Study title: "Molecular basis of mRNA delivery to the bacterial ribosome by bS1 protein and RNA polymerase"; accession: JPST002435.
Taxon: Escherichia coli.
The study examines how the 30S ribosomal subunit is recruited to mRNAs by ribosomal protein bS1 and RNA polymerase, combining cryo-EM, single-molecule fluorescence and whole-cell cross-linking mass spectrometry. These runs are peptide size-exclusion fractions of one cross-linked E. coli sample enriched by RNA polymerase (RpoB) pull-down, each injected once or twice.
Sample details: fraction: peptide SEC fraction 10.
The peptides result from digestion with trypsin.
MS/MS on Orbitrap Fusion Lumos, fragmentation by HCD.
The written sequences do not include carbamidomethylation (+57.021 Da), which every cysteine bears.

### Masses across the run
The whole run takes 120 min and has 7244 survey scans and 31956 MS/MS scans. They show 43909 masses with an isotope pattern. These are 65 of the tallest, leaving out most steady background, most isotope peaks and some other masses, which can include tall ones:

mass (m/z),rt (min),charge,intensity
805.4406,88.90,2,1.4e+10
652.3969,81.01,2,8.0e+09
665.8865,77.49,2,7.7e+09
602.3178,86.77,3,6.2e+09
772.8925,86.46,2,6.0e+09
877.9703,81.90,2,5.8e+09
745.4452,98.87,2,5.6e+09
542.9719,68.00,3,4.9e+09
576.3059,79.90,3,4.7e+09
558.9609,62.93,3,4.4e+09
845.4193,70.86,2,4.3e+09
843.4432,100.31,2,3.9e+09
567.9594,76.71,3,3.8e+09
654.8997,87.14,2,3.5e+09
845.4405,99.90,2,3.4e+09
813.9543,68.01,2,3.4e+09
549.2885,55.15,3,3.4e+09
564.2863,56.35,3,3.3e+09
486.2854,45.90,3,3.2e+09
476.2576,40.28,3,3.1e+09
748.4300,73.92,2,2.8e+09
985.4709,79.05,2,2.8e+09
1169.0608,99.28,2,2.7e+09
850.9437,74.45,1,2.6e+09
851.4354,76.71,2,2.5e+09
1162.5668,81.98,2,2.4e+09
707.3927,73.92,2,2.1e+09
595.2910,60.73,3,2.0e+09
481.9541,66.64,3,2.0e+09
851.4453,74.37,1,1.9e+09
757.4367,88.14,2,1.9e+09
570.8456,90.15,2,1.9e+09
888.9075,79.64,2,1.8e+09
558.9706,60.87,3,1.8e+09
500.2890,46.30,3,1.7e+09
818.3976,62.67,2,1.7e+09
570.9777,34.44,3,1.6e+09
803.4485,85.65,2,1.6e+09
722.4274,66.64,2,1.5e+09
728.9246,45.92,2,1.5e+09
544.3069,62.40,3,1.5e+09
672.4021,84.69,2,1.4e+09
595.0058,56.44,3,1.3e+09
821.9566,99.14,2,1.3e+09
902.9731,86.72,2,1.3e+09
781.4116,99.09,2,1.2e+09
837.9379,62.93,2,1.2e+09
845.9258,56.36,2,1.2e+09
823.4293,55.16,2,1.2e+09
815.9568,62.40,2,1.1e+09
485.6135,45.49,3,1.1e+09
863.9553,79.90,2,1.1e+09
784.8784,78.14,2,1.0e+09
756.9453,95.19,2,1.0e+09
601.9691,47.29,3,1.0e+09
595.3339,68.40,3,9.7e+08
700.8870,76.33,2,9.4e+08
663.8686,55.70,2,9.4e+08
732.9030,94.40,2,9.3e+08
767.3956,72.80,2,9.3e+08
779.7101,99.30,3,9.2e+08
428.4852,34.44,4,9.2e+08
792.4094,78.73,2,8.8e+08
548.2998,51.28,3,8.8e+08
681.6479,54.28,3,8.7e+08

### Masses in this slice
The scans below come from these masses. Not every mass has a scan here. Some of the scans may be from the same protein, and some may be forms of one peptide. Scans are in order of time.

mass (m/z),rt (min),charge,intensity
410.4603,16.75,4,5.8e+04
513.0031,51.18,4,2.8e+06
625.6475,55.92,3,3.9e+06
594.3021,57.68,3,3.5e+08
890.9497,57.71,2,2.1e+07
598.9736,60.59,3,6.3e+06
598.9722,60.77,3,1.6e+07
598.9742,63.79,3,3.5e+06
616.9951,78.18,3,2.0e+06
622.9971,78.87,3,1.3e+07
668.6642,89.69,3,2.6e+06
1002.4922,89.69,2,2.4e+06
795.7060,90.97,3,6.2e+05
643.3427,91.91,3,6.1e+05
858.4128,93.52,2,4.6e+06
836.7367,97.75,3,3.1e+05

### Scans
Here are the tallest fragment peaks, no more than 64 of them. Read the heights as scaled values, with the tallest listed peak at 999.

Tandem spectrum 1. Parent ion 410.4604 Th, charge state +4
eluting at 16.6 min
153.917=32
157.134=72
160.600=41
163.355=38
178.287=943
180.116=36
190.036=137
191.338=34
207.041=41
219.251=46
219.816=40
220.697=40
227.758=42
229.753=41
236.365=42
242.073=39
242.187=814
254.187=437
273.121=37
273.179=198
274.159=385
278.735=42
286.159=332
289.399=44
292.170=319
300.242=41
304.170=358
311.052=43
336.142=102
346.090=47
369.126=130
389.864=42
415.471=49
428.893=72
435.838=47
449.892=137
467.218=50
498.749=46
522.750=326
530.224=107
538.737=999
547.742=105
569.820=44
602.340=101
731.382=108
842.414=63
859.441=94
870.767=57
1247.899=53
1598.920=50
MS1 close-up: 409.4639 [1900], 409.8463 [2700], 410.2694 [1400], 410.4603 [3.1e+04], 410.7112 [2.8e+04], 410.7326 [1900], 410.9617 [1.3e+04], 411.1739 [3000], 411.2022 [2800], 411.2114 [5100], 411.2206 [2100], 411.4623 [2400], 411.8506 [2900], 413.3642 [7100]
Peak labels: no ion series assigned
Peptide candidates: no confident match

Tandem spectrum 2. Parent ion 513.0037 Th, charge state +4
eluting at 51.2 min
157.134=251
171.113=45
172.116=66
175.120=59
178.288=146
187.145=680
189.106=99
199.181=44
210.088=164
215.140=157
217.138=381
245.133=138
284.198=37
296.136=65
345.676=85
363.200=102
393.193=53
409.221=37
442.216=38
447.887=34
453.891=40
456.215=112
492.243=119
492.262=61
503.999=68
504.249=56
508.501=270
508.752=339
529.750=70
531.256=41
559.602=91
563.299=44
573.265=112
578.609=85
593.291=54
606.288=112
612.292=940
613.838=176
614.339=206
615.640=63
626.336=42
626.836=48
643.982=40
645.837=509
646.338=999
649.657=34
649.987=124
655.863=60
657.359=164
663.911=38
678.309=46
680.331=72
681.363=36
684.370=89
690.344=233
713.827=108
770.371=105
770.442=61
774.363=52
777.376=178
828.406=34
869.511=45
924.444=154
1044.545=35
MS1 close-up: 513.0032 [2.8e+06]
Peak labels: 175.12 y1 +R, 363.20 y3 +TS, 492.24 y4 +E, 593.29 y5 +T, 690.34 y6 +P, 345.68 y6++, 777.38 y7 +S, 924.44 y8 +F, 531.26 y9++ +H, 678.31 y11++ +MY, 713.83 y12++ +A, 770.37 y13++ +L, 559.60 y14+++ +H, 578.61 y15+++ +G, 612.29 y16+++ +T, 649.99 y17+++ +L, 215.14 b2 +TL, 680.33 b12++, 453.89 b12+++, 492.26 b5-H2O, 187.15 a2, 508.50 prec-H2O++++, 508.75 prec-NH3++++, 296.14 int TGH, 409.22 int LTGH
Peptide candidates:
1. TLTGHLAMYHFSPTETSR, probability 99%

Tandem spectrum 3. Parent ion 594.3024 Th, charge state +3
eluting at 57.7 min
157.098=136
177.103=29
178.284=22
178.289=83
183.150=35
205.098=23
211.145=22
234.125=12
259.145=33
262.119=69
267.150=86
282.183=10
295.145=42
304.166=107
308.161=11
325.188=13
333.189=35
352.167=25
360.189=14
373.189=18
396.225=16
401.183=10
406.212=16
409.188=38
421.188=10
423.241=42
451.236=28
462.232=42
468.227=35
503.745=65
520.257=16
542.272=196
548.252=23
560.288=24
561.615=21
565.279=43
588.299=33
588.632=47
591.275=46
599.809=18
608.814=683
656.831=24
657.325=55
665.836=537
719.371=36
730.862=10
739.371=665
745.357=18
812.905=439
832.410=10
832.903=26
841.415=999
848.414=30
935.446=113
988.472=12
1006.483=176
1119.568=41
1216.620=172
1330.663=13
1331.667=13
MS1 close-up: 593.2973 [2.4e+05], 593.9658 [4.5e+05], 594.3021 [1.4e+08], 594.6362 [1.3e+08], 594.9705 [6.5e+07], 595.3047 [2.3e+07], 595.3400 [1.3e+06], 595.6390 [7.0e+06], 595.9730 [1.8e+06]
Peak labels: 333.19 y3 +GTR, 462.23 y4 +E, 591.28 y5 +E, 719.37 y6 +K, 360.19 y6++, 848.41 y7 +E, 935.45 y8 +S, 468.23 y8++, 1006.48 y9 +A, 503.75 y9++, 1119.57 y10 +I, 560.29 y10++, 1216.62 y11 +P, 608.81 y11++, 1330.66 y12 +N, 665.84 y12++, 739.37 y13++ +F, 812.91 y14++ +F, 542.27 y14+++, 841.42 y15++ +G, 157.10 b2 +VG, 304.17 b3 +F, 451.24 b4 +F, 565.28 b5 +N, 988.47 y9-H2O, 599.81 y11-H2O++, 656.83 y12-H2O++, 657.33 y12-NH3++, 730.86 y13-NH3++, 832.41 y15-H2O++, 832.90 y15-NH3++, 548.25 b5-NH3, 423.24 a4, 588.30 prec-H2O+++, 588.63 prec-NH3+++, 177.10 int GF-CO, 183.15 int PI-CO, 205.10 int GF, 211.15 int PI, 234.13 int FN-CO, 262.12 int FN, 267.15 int FF-CO, 282.18 int PIA, 295.15 int FF, 325.19 int NPI, 352.17 int GFF, 396.23 int NPIA, 409.19 int FFN, 1331.67 y12 iso1
Peptide candidates:
1. VGFFNPIASEKEEGTR, probability 99%

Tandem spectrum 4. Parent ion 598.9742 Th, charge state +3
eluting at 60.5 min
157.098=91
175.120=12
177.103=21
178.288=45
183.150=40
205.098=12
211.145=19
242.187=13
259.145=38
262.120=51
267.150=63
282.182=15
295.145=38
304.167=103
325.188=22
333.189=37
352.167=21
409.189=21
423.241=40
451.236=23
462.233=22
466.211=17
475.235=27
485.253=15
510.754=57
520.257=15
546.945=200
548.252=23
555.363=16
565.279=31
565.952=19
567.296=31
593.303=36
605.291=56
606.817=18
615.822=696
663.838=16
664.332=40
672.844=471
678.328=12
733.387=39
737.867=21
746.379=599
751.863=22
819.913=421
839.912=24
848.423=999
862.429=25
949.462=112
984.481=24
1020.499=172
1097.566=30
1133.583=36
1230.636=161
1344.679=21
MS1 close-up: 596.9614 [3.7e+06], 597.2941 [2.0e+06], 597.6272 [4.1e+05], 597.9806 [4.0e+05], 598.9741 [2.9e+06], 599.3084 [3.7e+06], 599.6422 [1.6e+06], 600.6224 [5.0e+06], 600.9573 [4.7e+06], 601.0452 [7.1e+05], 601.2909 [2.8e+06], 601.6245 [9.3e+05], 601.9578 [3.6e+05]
Compared with scan 3, this peptide measures about 14.02 Da heavier. Shared peaks include scan 3's b2, b3, b4, b5, y3 and y4. Shifted by that mass, divided by the ion's charge: that scan's y5 to 605.29, y6 to 733.39, y7 to 862.43, y8 to 949.46, y8++ to 475.24.
Peak labels: 175.12 y1 +R, 333.19 y3 +GT, 462.23 y4 +E, 605.29 y5 +E[+14.0157], 733.39 y6 +K, 862.43 y7 +E, 949.46 y8 +S, 475.24 y8++, 1020.50 y9 +A, 510.75 y9++, 1133.58 y10 +I, 567.30 y10++, 1230.64 y11 +P, 615.82 y11++, 1344.68 y12 +N, 672.84 y12++, 746.38 y13++ +F, 819.91 y14++ +F, 546.95 y14+++, 848.42 y15++ +G, 565.95 y15+++, 157.10 b2 +VG, 304.17 b3 +F, 451.24 b4 +F, 565.28 b5 +N, 606.82 y11-H2O++, 663.84 y12-H2O++, 664.33 y12-NH3++, 737.87 y13-NH3++, 839.91 y15-NH3++, 548.25 b5-NH3, 751.86 b14-NH3++, 423.24 a4, 593.30 prec-NH3+++, 177.10 int GF-CO, 183.15 int PI-CO, 205.10 int GF, 211.15 int PI, 262.12 int FN, 267.15 int FF-CO, 282.18 int PIA, 295.15 int FF, 325.19 int NPI, 352.17 int GFF, 409.19 int FFN, 466.21 int GFFN
Peptide candidates:
1. VGFFNPIASEKE[+14.0157]EGTR, probability 85%

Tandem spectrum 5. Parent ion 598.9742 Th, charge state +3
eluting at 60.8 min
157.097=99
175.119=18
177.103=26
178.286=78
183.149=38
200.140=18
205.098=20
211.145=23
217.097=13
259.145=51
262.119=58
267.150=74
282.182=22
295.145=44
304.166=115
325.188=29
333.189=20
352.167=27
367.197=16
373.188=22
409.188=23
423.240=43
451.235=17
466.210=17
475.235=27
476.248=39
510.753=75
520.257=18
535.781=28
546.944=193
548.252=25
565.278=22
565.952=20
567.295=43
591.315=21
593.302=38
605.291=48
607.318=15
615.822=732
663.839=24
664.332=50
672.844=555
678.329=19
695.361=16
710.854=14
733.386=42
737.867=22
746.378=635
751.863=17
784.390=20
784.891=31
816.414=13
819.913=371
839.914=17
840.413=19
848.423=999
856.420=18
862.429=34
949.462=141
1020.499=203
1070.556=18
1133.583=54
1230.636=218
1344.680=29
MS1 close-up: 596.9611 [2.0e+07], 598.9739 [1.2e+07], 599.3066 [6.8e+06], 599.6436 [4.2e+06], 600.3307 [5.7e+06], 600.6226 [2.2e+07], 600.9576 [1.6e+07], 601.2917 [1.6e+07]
The same precursor as scan 4 and at about the same time. A modification may sit on another residue here, which would move the fragments between the two sites. Shared peaks include that scan's y11++, y12, y12++, y13++, y14++, y14+++, y15++ and y15+++.
Peak labels: 175.12 y1 +R, 333.19 y3 +GT, 476.25 y4 +E[+14.0157], 605.29 y5 +E, 733.39 y6 +K, 367.20 y6++, 862.43 y7 +E, 949.46 y8 +S, 475.24 y8++, 1020.50 y9 +A, 510.75 y9++, 1133.58 y10 +I, 567.30 y10++, 1230.64 y11 +P, 615.82 y11++, 1344.68 y12 +N, 672.84 y12++, 746.38 y13++ +F, 819.91 y14++ +F, 546.94 y14+++, 848.42 y15++ +G, 565.95 y15+++, 157.10 b2 +VG, 304.17 b3 +F, 451.24 b4 +F, 565.28 b5 +N, 663.84 y12-H2O++, 664.33 y12-NH3++, 737.87 y13-NH3++, 839.91 y15-NH3++, 548.25 b5-NH3, 751.86 b14-NH3++, 423.24 a4, 593.30 prec-NH3+++, 177.10 int GF-CO, 183.15 int PI-CO, 205.10 int GF, 211.15 int PI, 262.12 int FN, 267.15 int FF-CO, 282.18 int PIA, 295.15 int FF, 325.19 int NPI, 352.17 int GFF, 409.19 int FFN, 466.21 int GFFN, 840.41 y15-NH3++ iso1
Peptide candidates:
1. VGFFNPIASEKEE[+14.0157]GTR, probability 85%

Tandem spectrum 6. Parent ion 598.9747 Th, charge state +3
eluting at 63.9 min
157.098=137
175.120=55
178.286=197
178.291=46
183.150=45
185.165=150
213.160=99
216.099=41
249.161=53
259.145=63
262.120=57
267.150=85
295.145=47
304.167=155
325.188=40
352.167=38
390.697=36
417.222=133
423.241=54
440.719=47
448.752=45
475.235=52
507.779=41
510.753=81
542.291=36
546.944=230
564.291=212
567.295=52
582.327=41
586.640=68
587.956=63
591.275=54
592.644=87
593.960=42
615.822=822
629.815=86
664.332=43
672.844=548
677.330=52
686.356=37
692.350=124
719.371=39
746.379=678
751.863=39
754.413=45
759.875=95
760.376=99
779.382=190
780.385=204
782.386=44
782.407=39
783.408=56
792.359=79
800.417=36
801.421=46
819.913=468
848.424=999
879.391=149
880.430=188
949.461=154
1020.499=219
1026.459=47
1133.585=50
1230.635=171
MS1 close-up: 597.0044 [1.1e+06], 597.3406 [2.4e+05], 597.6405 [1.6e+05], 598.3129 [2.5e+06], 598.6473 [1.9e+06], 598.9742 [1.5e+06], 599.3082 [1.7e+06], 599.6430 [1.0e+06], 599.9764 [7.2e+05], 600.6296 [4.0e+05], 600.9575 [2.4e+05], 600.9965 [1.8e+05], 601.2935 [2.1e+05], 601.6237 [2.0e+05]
The same precursor as scan 4, but 3 min later. A modification may sit on another residue here, which would move the fragments between the two sites. Shared peaks include that scan's y10++, y11, y11++, y12++, y13++, y14++, y14+++ and y15++.
Peak labels: 175.12 y1 +R, 591.28 y5, 719.37 y6 +K, 949.46 y8 +SE[+14.0157], 475.24 y8++, 1020.50 y9 +A, 510.75 y9++, 1133.59 y10 +I, 567.30 y10++, 1230.64 y11 +P, 615.82 y11++, 672.84 y12++ +N, 746.38 y13++ +F, 819.91 y14++ +F, 546.94 y14+++, 848.42 y15++ +G, 157.10 b2 +VG, 304.17 b3 +F, 760.38 b14++, 664.33 y12-NH3++, 751.86 b14-NH3++, 262.12 int FN, 267.15 int FF-CO, 295.15 int FF, 325.19 int NPI, 352.17 int GFF
Peptide candidates:
1. VGFFNPIASE[+14.0157]KEEGTR, probability 85%

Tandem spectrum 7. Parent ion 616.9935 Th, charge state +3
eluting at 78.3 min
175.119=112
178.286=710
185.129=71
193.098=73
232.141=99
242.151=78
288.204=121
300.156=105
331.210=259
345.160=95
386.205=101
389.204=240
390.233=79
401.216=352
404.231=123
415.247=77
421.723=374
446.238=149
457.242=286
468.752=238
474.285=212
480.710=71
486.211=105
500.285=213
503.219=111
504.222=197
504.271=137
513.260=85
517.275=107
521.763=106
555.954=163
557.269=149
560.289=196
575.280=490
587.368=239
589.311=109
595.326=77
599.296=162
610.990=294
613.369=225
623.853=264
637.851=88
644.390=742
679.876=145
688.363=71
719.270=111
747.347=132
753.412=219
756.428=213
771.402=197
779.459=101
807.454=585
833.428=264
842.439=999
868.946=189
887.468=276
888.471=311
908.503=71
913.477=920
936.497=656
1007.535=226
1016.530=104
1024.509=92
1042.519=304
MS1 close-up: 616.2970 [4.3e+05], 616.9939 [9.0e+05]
Peak labels: 175.12 y1 +R, 232.14 y2 +G, 331.21 y3 +V, 446.24 y4 +D, 575.28 y5 +E, 688.36 y6 +L, 771.40 y7 +T[-18.0106], 386.21 y7++, 842.44 y8 +A, 421.72 y8++, 913.48 y9 +A, 457.24 y9++, 1042.52 y10 +E, 521.76 y10++, 474.29 b4, 587.37 b5 +L, 644.39 b6 +G, 807.45 b7 +Y, 404.23 b7++, 936.50 b8 +E, 468.75 b8++, 1007.54 b9 +A, 504.27 b9++, 637.85 b12++ +AT[-18.0106]L, 557.27 y5-H2O, 1024.51 y10-H2O, 779.46 a7, 908.50 a8, 610.99 prec-H2O+++
Peptide candidates:
1. RFGLLGYEAAT[-18.0106]LEDVGR, probability 90%

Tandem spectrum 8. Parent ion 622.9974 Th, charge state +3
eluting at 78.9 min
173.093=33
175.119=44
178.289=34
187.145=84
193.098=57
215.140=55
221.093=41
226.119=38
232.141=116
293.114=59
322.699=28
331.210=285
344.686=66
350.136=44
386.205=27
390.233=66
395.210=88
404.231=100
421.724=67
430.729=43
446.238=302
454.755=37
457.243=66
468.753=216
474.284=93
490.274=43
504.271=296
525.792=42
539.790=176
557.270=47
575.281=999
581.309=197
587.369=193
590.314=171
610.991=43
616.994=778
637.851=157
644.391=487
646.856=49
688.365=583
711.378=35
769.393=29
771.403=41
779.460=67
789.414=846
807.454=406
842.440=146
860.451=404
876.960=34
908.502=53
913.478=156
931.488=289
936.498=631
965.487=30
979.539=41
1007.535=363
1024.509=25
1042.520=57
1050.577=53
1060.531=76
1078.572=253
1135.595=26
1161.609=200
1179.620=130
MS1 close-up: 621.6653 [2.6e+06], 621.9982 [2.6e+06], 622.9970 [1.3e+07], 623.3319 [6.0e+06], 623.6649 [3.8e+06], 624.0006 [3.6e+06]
Compared with scan 7, the neutral mass is about 18.01 Da heavier. Shared peaks include scan 7's b9, b9++, y1, y2, y3, y4, y5 and y6. Moved by the same mass, divided by the ion's charge: scan 7's b12++ to 646.86, y7 to 789.41, y7++ to 395.21, y8 to 860.45, y8++ to 430.73.
Peak labels: 175.12 y1 +R, 232.14 y2 +G, 331.21 y3 +V, 446.24 y4 +D, 575.28 y5 +E, 688.37 y6 +L, 344.69 y6++, 789.41 y7 +T, 395.21 y7++, 860.45 y8 +A, 430.73 y8++, 931.49 y9 +A, 1060.53 y10 +E, 474.28 b4, 587.37 b5 +L, 644.39 b6 +G, 322.70 b6++, 807.45 b7 +Y, 404.23 b7++, 936.50 b8 +E, 468.75 b8++, 1007.54 b9 +A, 504.27 b9++, 1078.57 b10 +A, 539.79 b10++, 1179.62 b11 +T, 590.31 b11++, 646.86 b12++ +L, 711.38 b13++ +E, 557.27 y5-H2O, 771.40 y7-H2O, 386.21 y7-H2O++, 842.44 y8-H2O, 421.72 y8-H2O++, 913.48 y9-H2O, 457.24 y9-H2O++, 1042.52 y10-H2O, 1161.61 b11-H2O, 581.31 b11-H2O++, 637.85 b12-H2O++, 779.46 a7, 908.50 a8, 979.54 a9, 1050.58 a10, 616.99 prec-H2O+++, 173.09 int AT, 187.15 int TL-CO, 193.10 int GY-CO, 215.14 int TL, 221.09 int GY, 293.11 int YE, 350.14 int GYE
Peptide candidates:
1. RFGLLGYEAATLEDVGR, probability 99%

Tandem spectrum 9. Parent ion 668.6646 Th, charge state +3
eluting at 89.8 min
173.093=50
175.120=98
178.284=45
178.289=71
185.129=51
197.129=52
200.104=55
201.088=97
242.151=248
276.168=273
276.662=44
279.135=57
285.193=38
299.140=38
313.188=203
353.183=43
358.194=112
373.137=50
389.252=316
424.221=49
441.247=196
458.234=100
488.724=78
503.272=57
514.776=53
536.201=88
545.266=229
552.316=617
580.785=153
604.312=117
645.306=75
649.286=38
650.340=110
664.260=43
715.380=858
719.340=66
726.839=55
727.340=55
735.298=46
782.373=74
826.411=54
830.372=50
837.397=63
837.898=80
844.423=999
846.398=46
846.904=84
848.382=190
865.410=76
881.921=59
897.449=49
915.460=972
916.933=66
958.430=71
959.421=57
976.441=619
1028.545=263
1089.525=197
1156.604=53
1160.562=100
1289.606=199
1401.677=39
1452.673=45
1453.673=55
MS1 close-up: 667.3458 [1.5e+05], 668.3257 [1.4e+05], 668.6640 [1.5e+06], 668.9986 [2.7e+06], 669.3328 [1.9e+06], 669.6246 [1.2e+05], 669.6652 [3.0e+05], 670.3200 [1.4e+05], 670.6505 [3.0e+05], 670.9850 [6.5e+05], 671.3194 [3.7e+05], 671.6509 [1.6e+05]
Peak labels: 175.12 y1 +R, 276.17 y2 +T, 389.25 y3 +L, 552.32 y4 +Y, 276.66 y4++, 715.38 y5 +Y, 358.19 y5++, 844.42 y6 +E, 915.46 y7 +A, 458.23 y7++, 1028.55 y8 +L, 514.78 y8++, 1156.60 y9 +Q, 782.37 y12++ +YDE, 846.40 y13++ +Q, 881.92 y14++ +A, 242.15 b3 +GAL, 313.19 b4 +A, 441.25 b5 +Q, 604.31 b6 +Y, 719.34 b7 +D, 848.38 b8 +E, 976.44 b9 +Q, 1089.53 b10 +L, 1160.56 b11 +A, 1289.61 b12 +E, 1452.67 b13 +Y, 826.41 y6-H2O, 897.45 y7-H2O, 837.40 y13-H2O++, 424.22 b5-NH3, 830.37 b8-H2O, 958.43 b9-H2O, 959.42 b9-NH3, 285.19 a4, 173.09 int AE-CO, 185.13 int AL, 200.10 int AQ, 201.09 int AE, 373.14 int DEQ, 536.20 int QYDE, 837.90 y13-H2O++ iso1, 846.90 y13++ iso1, 1453.67 b13 iso1
Peptide candidates:
1. GALAQYDEQLAEYYLTR, probability 99%

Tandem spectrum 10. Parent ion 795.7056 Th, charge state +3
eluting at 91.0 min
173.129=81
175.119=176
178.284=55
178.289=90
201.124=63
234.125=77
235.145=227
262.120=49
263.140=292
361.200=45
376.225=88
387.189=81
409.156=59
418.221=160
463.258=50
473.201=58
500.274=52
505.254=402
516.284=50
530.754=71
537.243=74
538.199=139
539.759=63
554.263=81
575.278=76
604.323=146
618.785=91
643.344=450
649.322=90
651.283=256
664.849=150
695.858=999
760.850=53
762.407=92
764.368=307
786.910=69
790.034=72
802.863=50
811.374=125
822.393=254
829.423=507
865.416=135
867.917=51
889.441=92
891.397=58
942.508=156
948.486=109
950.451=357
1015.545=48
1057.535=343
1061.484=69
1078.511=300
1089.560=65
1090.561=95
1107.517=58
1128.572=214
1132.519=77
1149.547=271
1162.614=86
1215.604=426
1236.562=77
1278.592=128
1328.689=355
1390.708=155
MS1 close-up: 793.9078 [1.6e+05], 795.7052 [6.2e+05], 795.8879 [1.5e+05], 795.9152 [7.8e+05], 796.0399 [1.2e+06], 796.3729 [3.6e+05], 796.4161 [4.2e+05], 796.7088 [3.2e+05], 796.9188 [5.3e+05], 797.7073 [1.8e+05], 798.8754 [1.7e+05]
Peak labels: no ion series assigned
Peptide candidates: no confident match

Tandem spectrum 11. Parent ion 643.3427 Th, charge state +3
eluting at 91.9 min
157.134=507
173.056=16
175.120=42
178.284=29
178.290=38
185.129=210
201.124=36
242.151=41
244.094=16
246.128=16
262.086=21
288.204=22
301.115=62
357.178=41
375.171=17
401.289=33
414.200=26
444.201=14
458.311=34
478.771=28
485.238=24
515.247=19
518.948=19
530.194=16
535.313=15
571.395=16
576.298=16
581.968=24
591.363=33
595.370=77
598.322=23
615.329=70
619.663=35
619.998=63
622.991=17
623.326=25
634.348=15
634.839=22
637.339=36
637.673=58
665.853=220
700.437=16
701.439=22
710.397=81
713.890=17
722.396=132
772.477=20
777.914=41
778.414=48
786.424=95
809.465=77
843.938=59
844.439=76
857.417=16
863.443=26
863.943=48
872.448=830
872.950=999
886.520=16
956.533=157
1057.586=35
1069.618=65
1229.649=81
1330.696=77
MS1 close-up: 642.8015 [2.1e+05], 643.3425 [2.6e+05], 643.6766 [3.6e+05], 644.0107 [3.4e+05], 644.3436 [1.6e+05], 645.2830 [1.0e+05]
Peak labels: no ion series assigned
Peptide candidates: no reliable match

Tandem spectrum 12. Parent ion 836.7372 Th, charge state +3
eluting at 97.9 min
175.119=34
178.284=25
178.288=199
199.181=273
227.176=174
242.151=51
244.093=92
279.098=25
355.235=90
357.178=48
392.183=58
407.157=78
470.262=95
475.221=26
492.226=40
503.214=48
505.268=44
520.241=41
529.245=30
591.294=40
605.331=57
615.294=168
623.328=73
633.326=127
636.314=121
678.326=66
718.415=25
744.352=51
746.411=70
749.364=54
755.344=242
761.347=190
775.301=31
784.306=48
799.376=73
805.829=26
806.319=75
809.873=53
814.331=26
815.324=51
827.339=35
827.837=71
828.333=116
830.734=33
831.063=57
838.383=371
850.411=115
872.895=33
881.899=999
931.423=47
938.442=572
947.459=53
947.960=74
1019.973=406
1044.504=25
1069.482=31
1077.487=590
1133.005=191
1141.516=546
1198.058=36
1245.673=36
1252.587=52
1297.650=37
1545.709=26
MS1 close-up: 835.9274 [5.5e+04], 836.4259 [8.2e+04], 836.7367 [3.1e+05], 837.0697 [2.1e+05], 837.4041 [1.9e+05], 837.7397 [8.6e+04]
Peak labels: 175.12 y1 +R, 623.33 y4 +EYR, 636.31 y9++, 744.35 y11++ +TD, 809.87 y12++ +M, 838.38 y13++ +G, 881.90 y14++ +S, 938.44 y15++ +I, 1019.97 y16++ +Y, 1077.49 y17++ +D, 1141.52 y18++ +Q, 761.35 y18+++, 1198.06 y19++ +L, 227.18 b2 +LL, 355.24 b3 +Q, 470.26 b4 +D, 633.33 b5 +Y, 746.41 b6 +I, 872.90 y14-H2O++, 1133.01 y18-NH3++, 199.18 a2, 605.33 a5, 718.42 a6, 830.73 prec-H2O+++, 831.06 prec-NH3+++, 242.15 int LQ, 244.09 int QD, 279.10 int DY, 357.18 int LQD, 392.18 int DYI, 407.16 int QDY, 520.24 int LQDY
Peptide candidates:
1. LLQDYISGMTDLYAWDEYRR, probability 99%
Another precursor seems to contribute: NLCNIPCSALLSSDITASVNCAK, charge 3, m/z 836.74; its peaks: 492.23 y4, 591.29 y5, 615.29 b5, 678.33 y6, 749.36 y7, 850.41 y8, 1252.59 y12, 1545.71 b14

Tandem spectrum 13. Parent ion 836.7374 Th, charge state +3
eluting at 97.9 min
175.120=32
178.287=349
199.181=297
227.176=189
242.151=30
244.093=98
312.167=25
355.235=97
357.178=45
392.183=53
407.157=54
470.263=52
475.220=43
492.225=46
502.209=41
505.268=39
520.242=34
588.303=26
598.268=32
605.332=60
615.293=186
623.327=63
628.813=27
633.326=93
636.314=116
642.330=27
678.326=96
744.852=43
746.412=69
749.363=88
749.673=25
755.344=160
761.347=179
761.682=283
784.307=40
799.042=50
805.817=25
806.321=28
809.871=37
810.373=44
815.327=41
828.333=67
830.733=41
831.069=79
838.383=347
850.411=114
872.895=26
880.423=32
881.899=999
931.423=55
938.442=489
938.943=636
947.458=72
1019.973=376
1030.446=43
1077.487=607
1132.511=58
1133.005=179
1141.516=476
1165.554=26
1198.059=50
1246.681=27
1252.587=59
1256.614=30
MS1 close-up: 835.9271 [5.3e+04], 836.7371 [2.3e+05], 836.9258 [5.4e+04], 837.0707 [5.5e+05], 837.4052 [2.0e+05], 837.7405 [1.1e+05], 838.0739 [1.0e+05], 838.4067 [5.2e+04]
The same precursor as scan 12 and at about the same time. The peaks in common include that scan's y13++, y14++, y15++, y16++, y17++, y18++, y18+++ and y19++.
Peak labels: 175.12 y1 +R, 623.33 y4 +EYR, 312.17 y4++, 636.31 y9++, 809.87 y12++ +MTD, 838.38 y13++ +G, 881.90 y14++ +S, 938.44 y15++ +I, 1019.97 y16++ +Y, 1077.49 y17++ +D, 1141.52 y18++ +Q, 761.35 y18+++, 1198.06 y19++ +L, 799.04 y19+++, 227.18 b2 +LL, 355.24 b3 +Q, 470.26 b4 +D, 633.33 b5 +Y, 746.41 b6 +I, 872.90 y14-H2O++, 1132.51 y18-H2O++, 1133.01 y18-NH3++, 199.18 a2, 605.33 a5, 830.73 prec-H2O+++, 242.15 int LQ, 244.09 int QD, 357.18 int LQD, 392.18 int DYI, 407.16 int QDY, 520.24 int LQDY, 761.68 y18+++ iso1, 810.37 y12++ iso1, 831.07 prec-H2O+++ iso1, 938.94 y15++ iso1
Peptide candidates:
1. LLQDYISGMTDLYAWDEYRR, probability 99%
Another precursor seems to contribute: NLCNIPCSALLSSDITASVNCAK, charge 3, m/z 836.74; its peaks: 492.23 y4, 502.21 b4, 615.29 b5, 678.33 y6, 749.36 y7, 850.41 y8, 1030.45 b9, 1165.55 y11, 1252.59 y12, 1256.61 b11

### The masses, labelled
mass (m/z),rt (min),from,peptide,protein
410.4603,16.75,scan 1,unknown,-
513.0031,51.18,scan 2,TLTGHLAMYHFSPTETSR,wecB
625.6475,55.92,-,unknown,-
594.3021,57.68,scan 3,VGFFNPIASEKEEGTR,rpsP
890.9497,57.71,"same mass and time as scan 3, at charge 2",VGFFNPIASEKEEGTR,rpsP
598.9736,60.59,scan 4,VGFFNPIASEKE[+14.0157]EGTR,rpsP
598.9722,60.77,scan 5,VGFFNPIASEKEE[+14.0157]GTR,rpsP
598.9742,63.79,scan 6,VGFFNPIASE[+14.0157]KEEGTR,rpsP
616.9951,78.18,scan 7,RFGLLGYEAAT[-18.0106]LEDVGR,rpoS
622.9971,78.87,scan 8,RFGLLGYEAATLEDVGR,rpoS
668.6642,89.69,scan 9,GALAQYDEQLAEYYLTR,nfsA
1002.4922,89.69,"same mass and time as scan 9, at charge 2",GALAQYDEQLAEYYLTR,nfsA
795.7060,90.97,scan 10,unknown,-
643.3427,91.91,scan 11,unknown,-
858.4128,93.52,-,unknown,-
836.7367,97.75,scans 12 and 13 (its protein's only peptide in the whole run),LLQDYISGMTDLYAWDEYRR,dgt (rests on one peptide)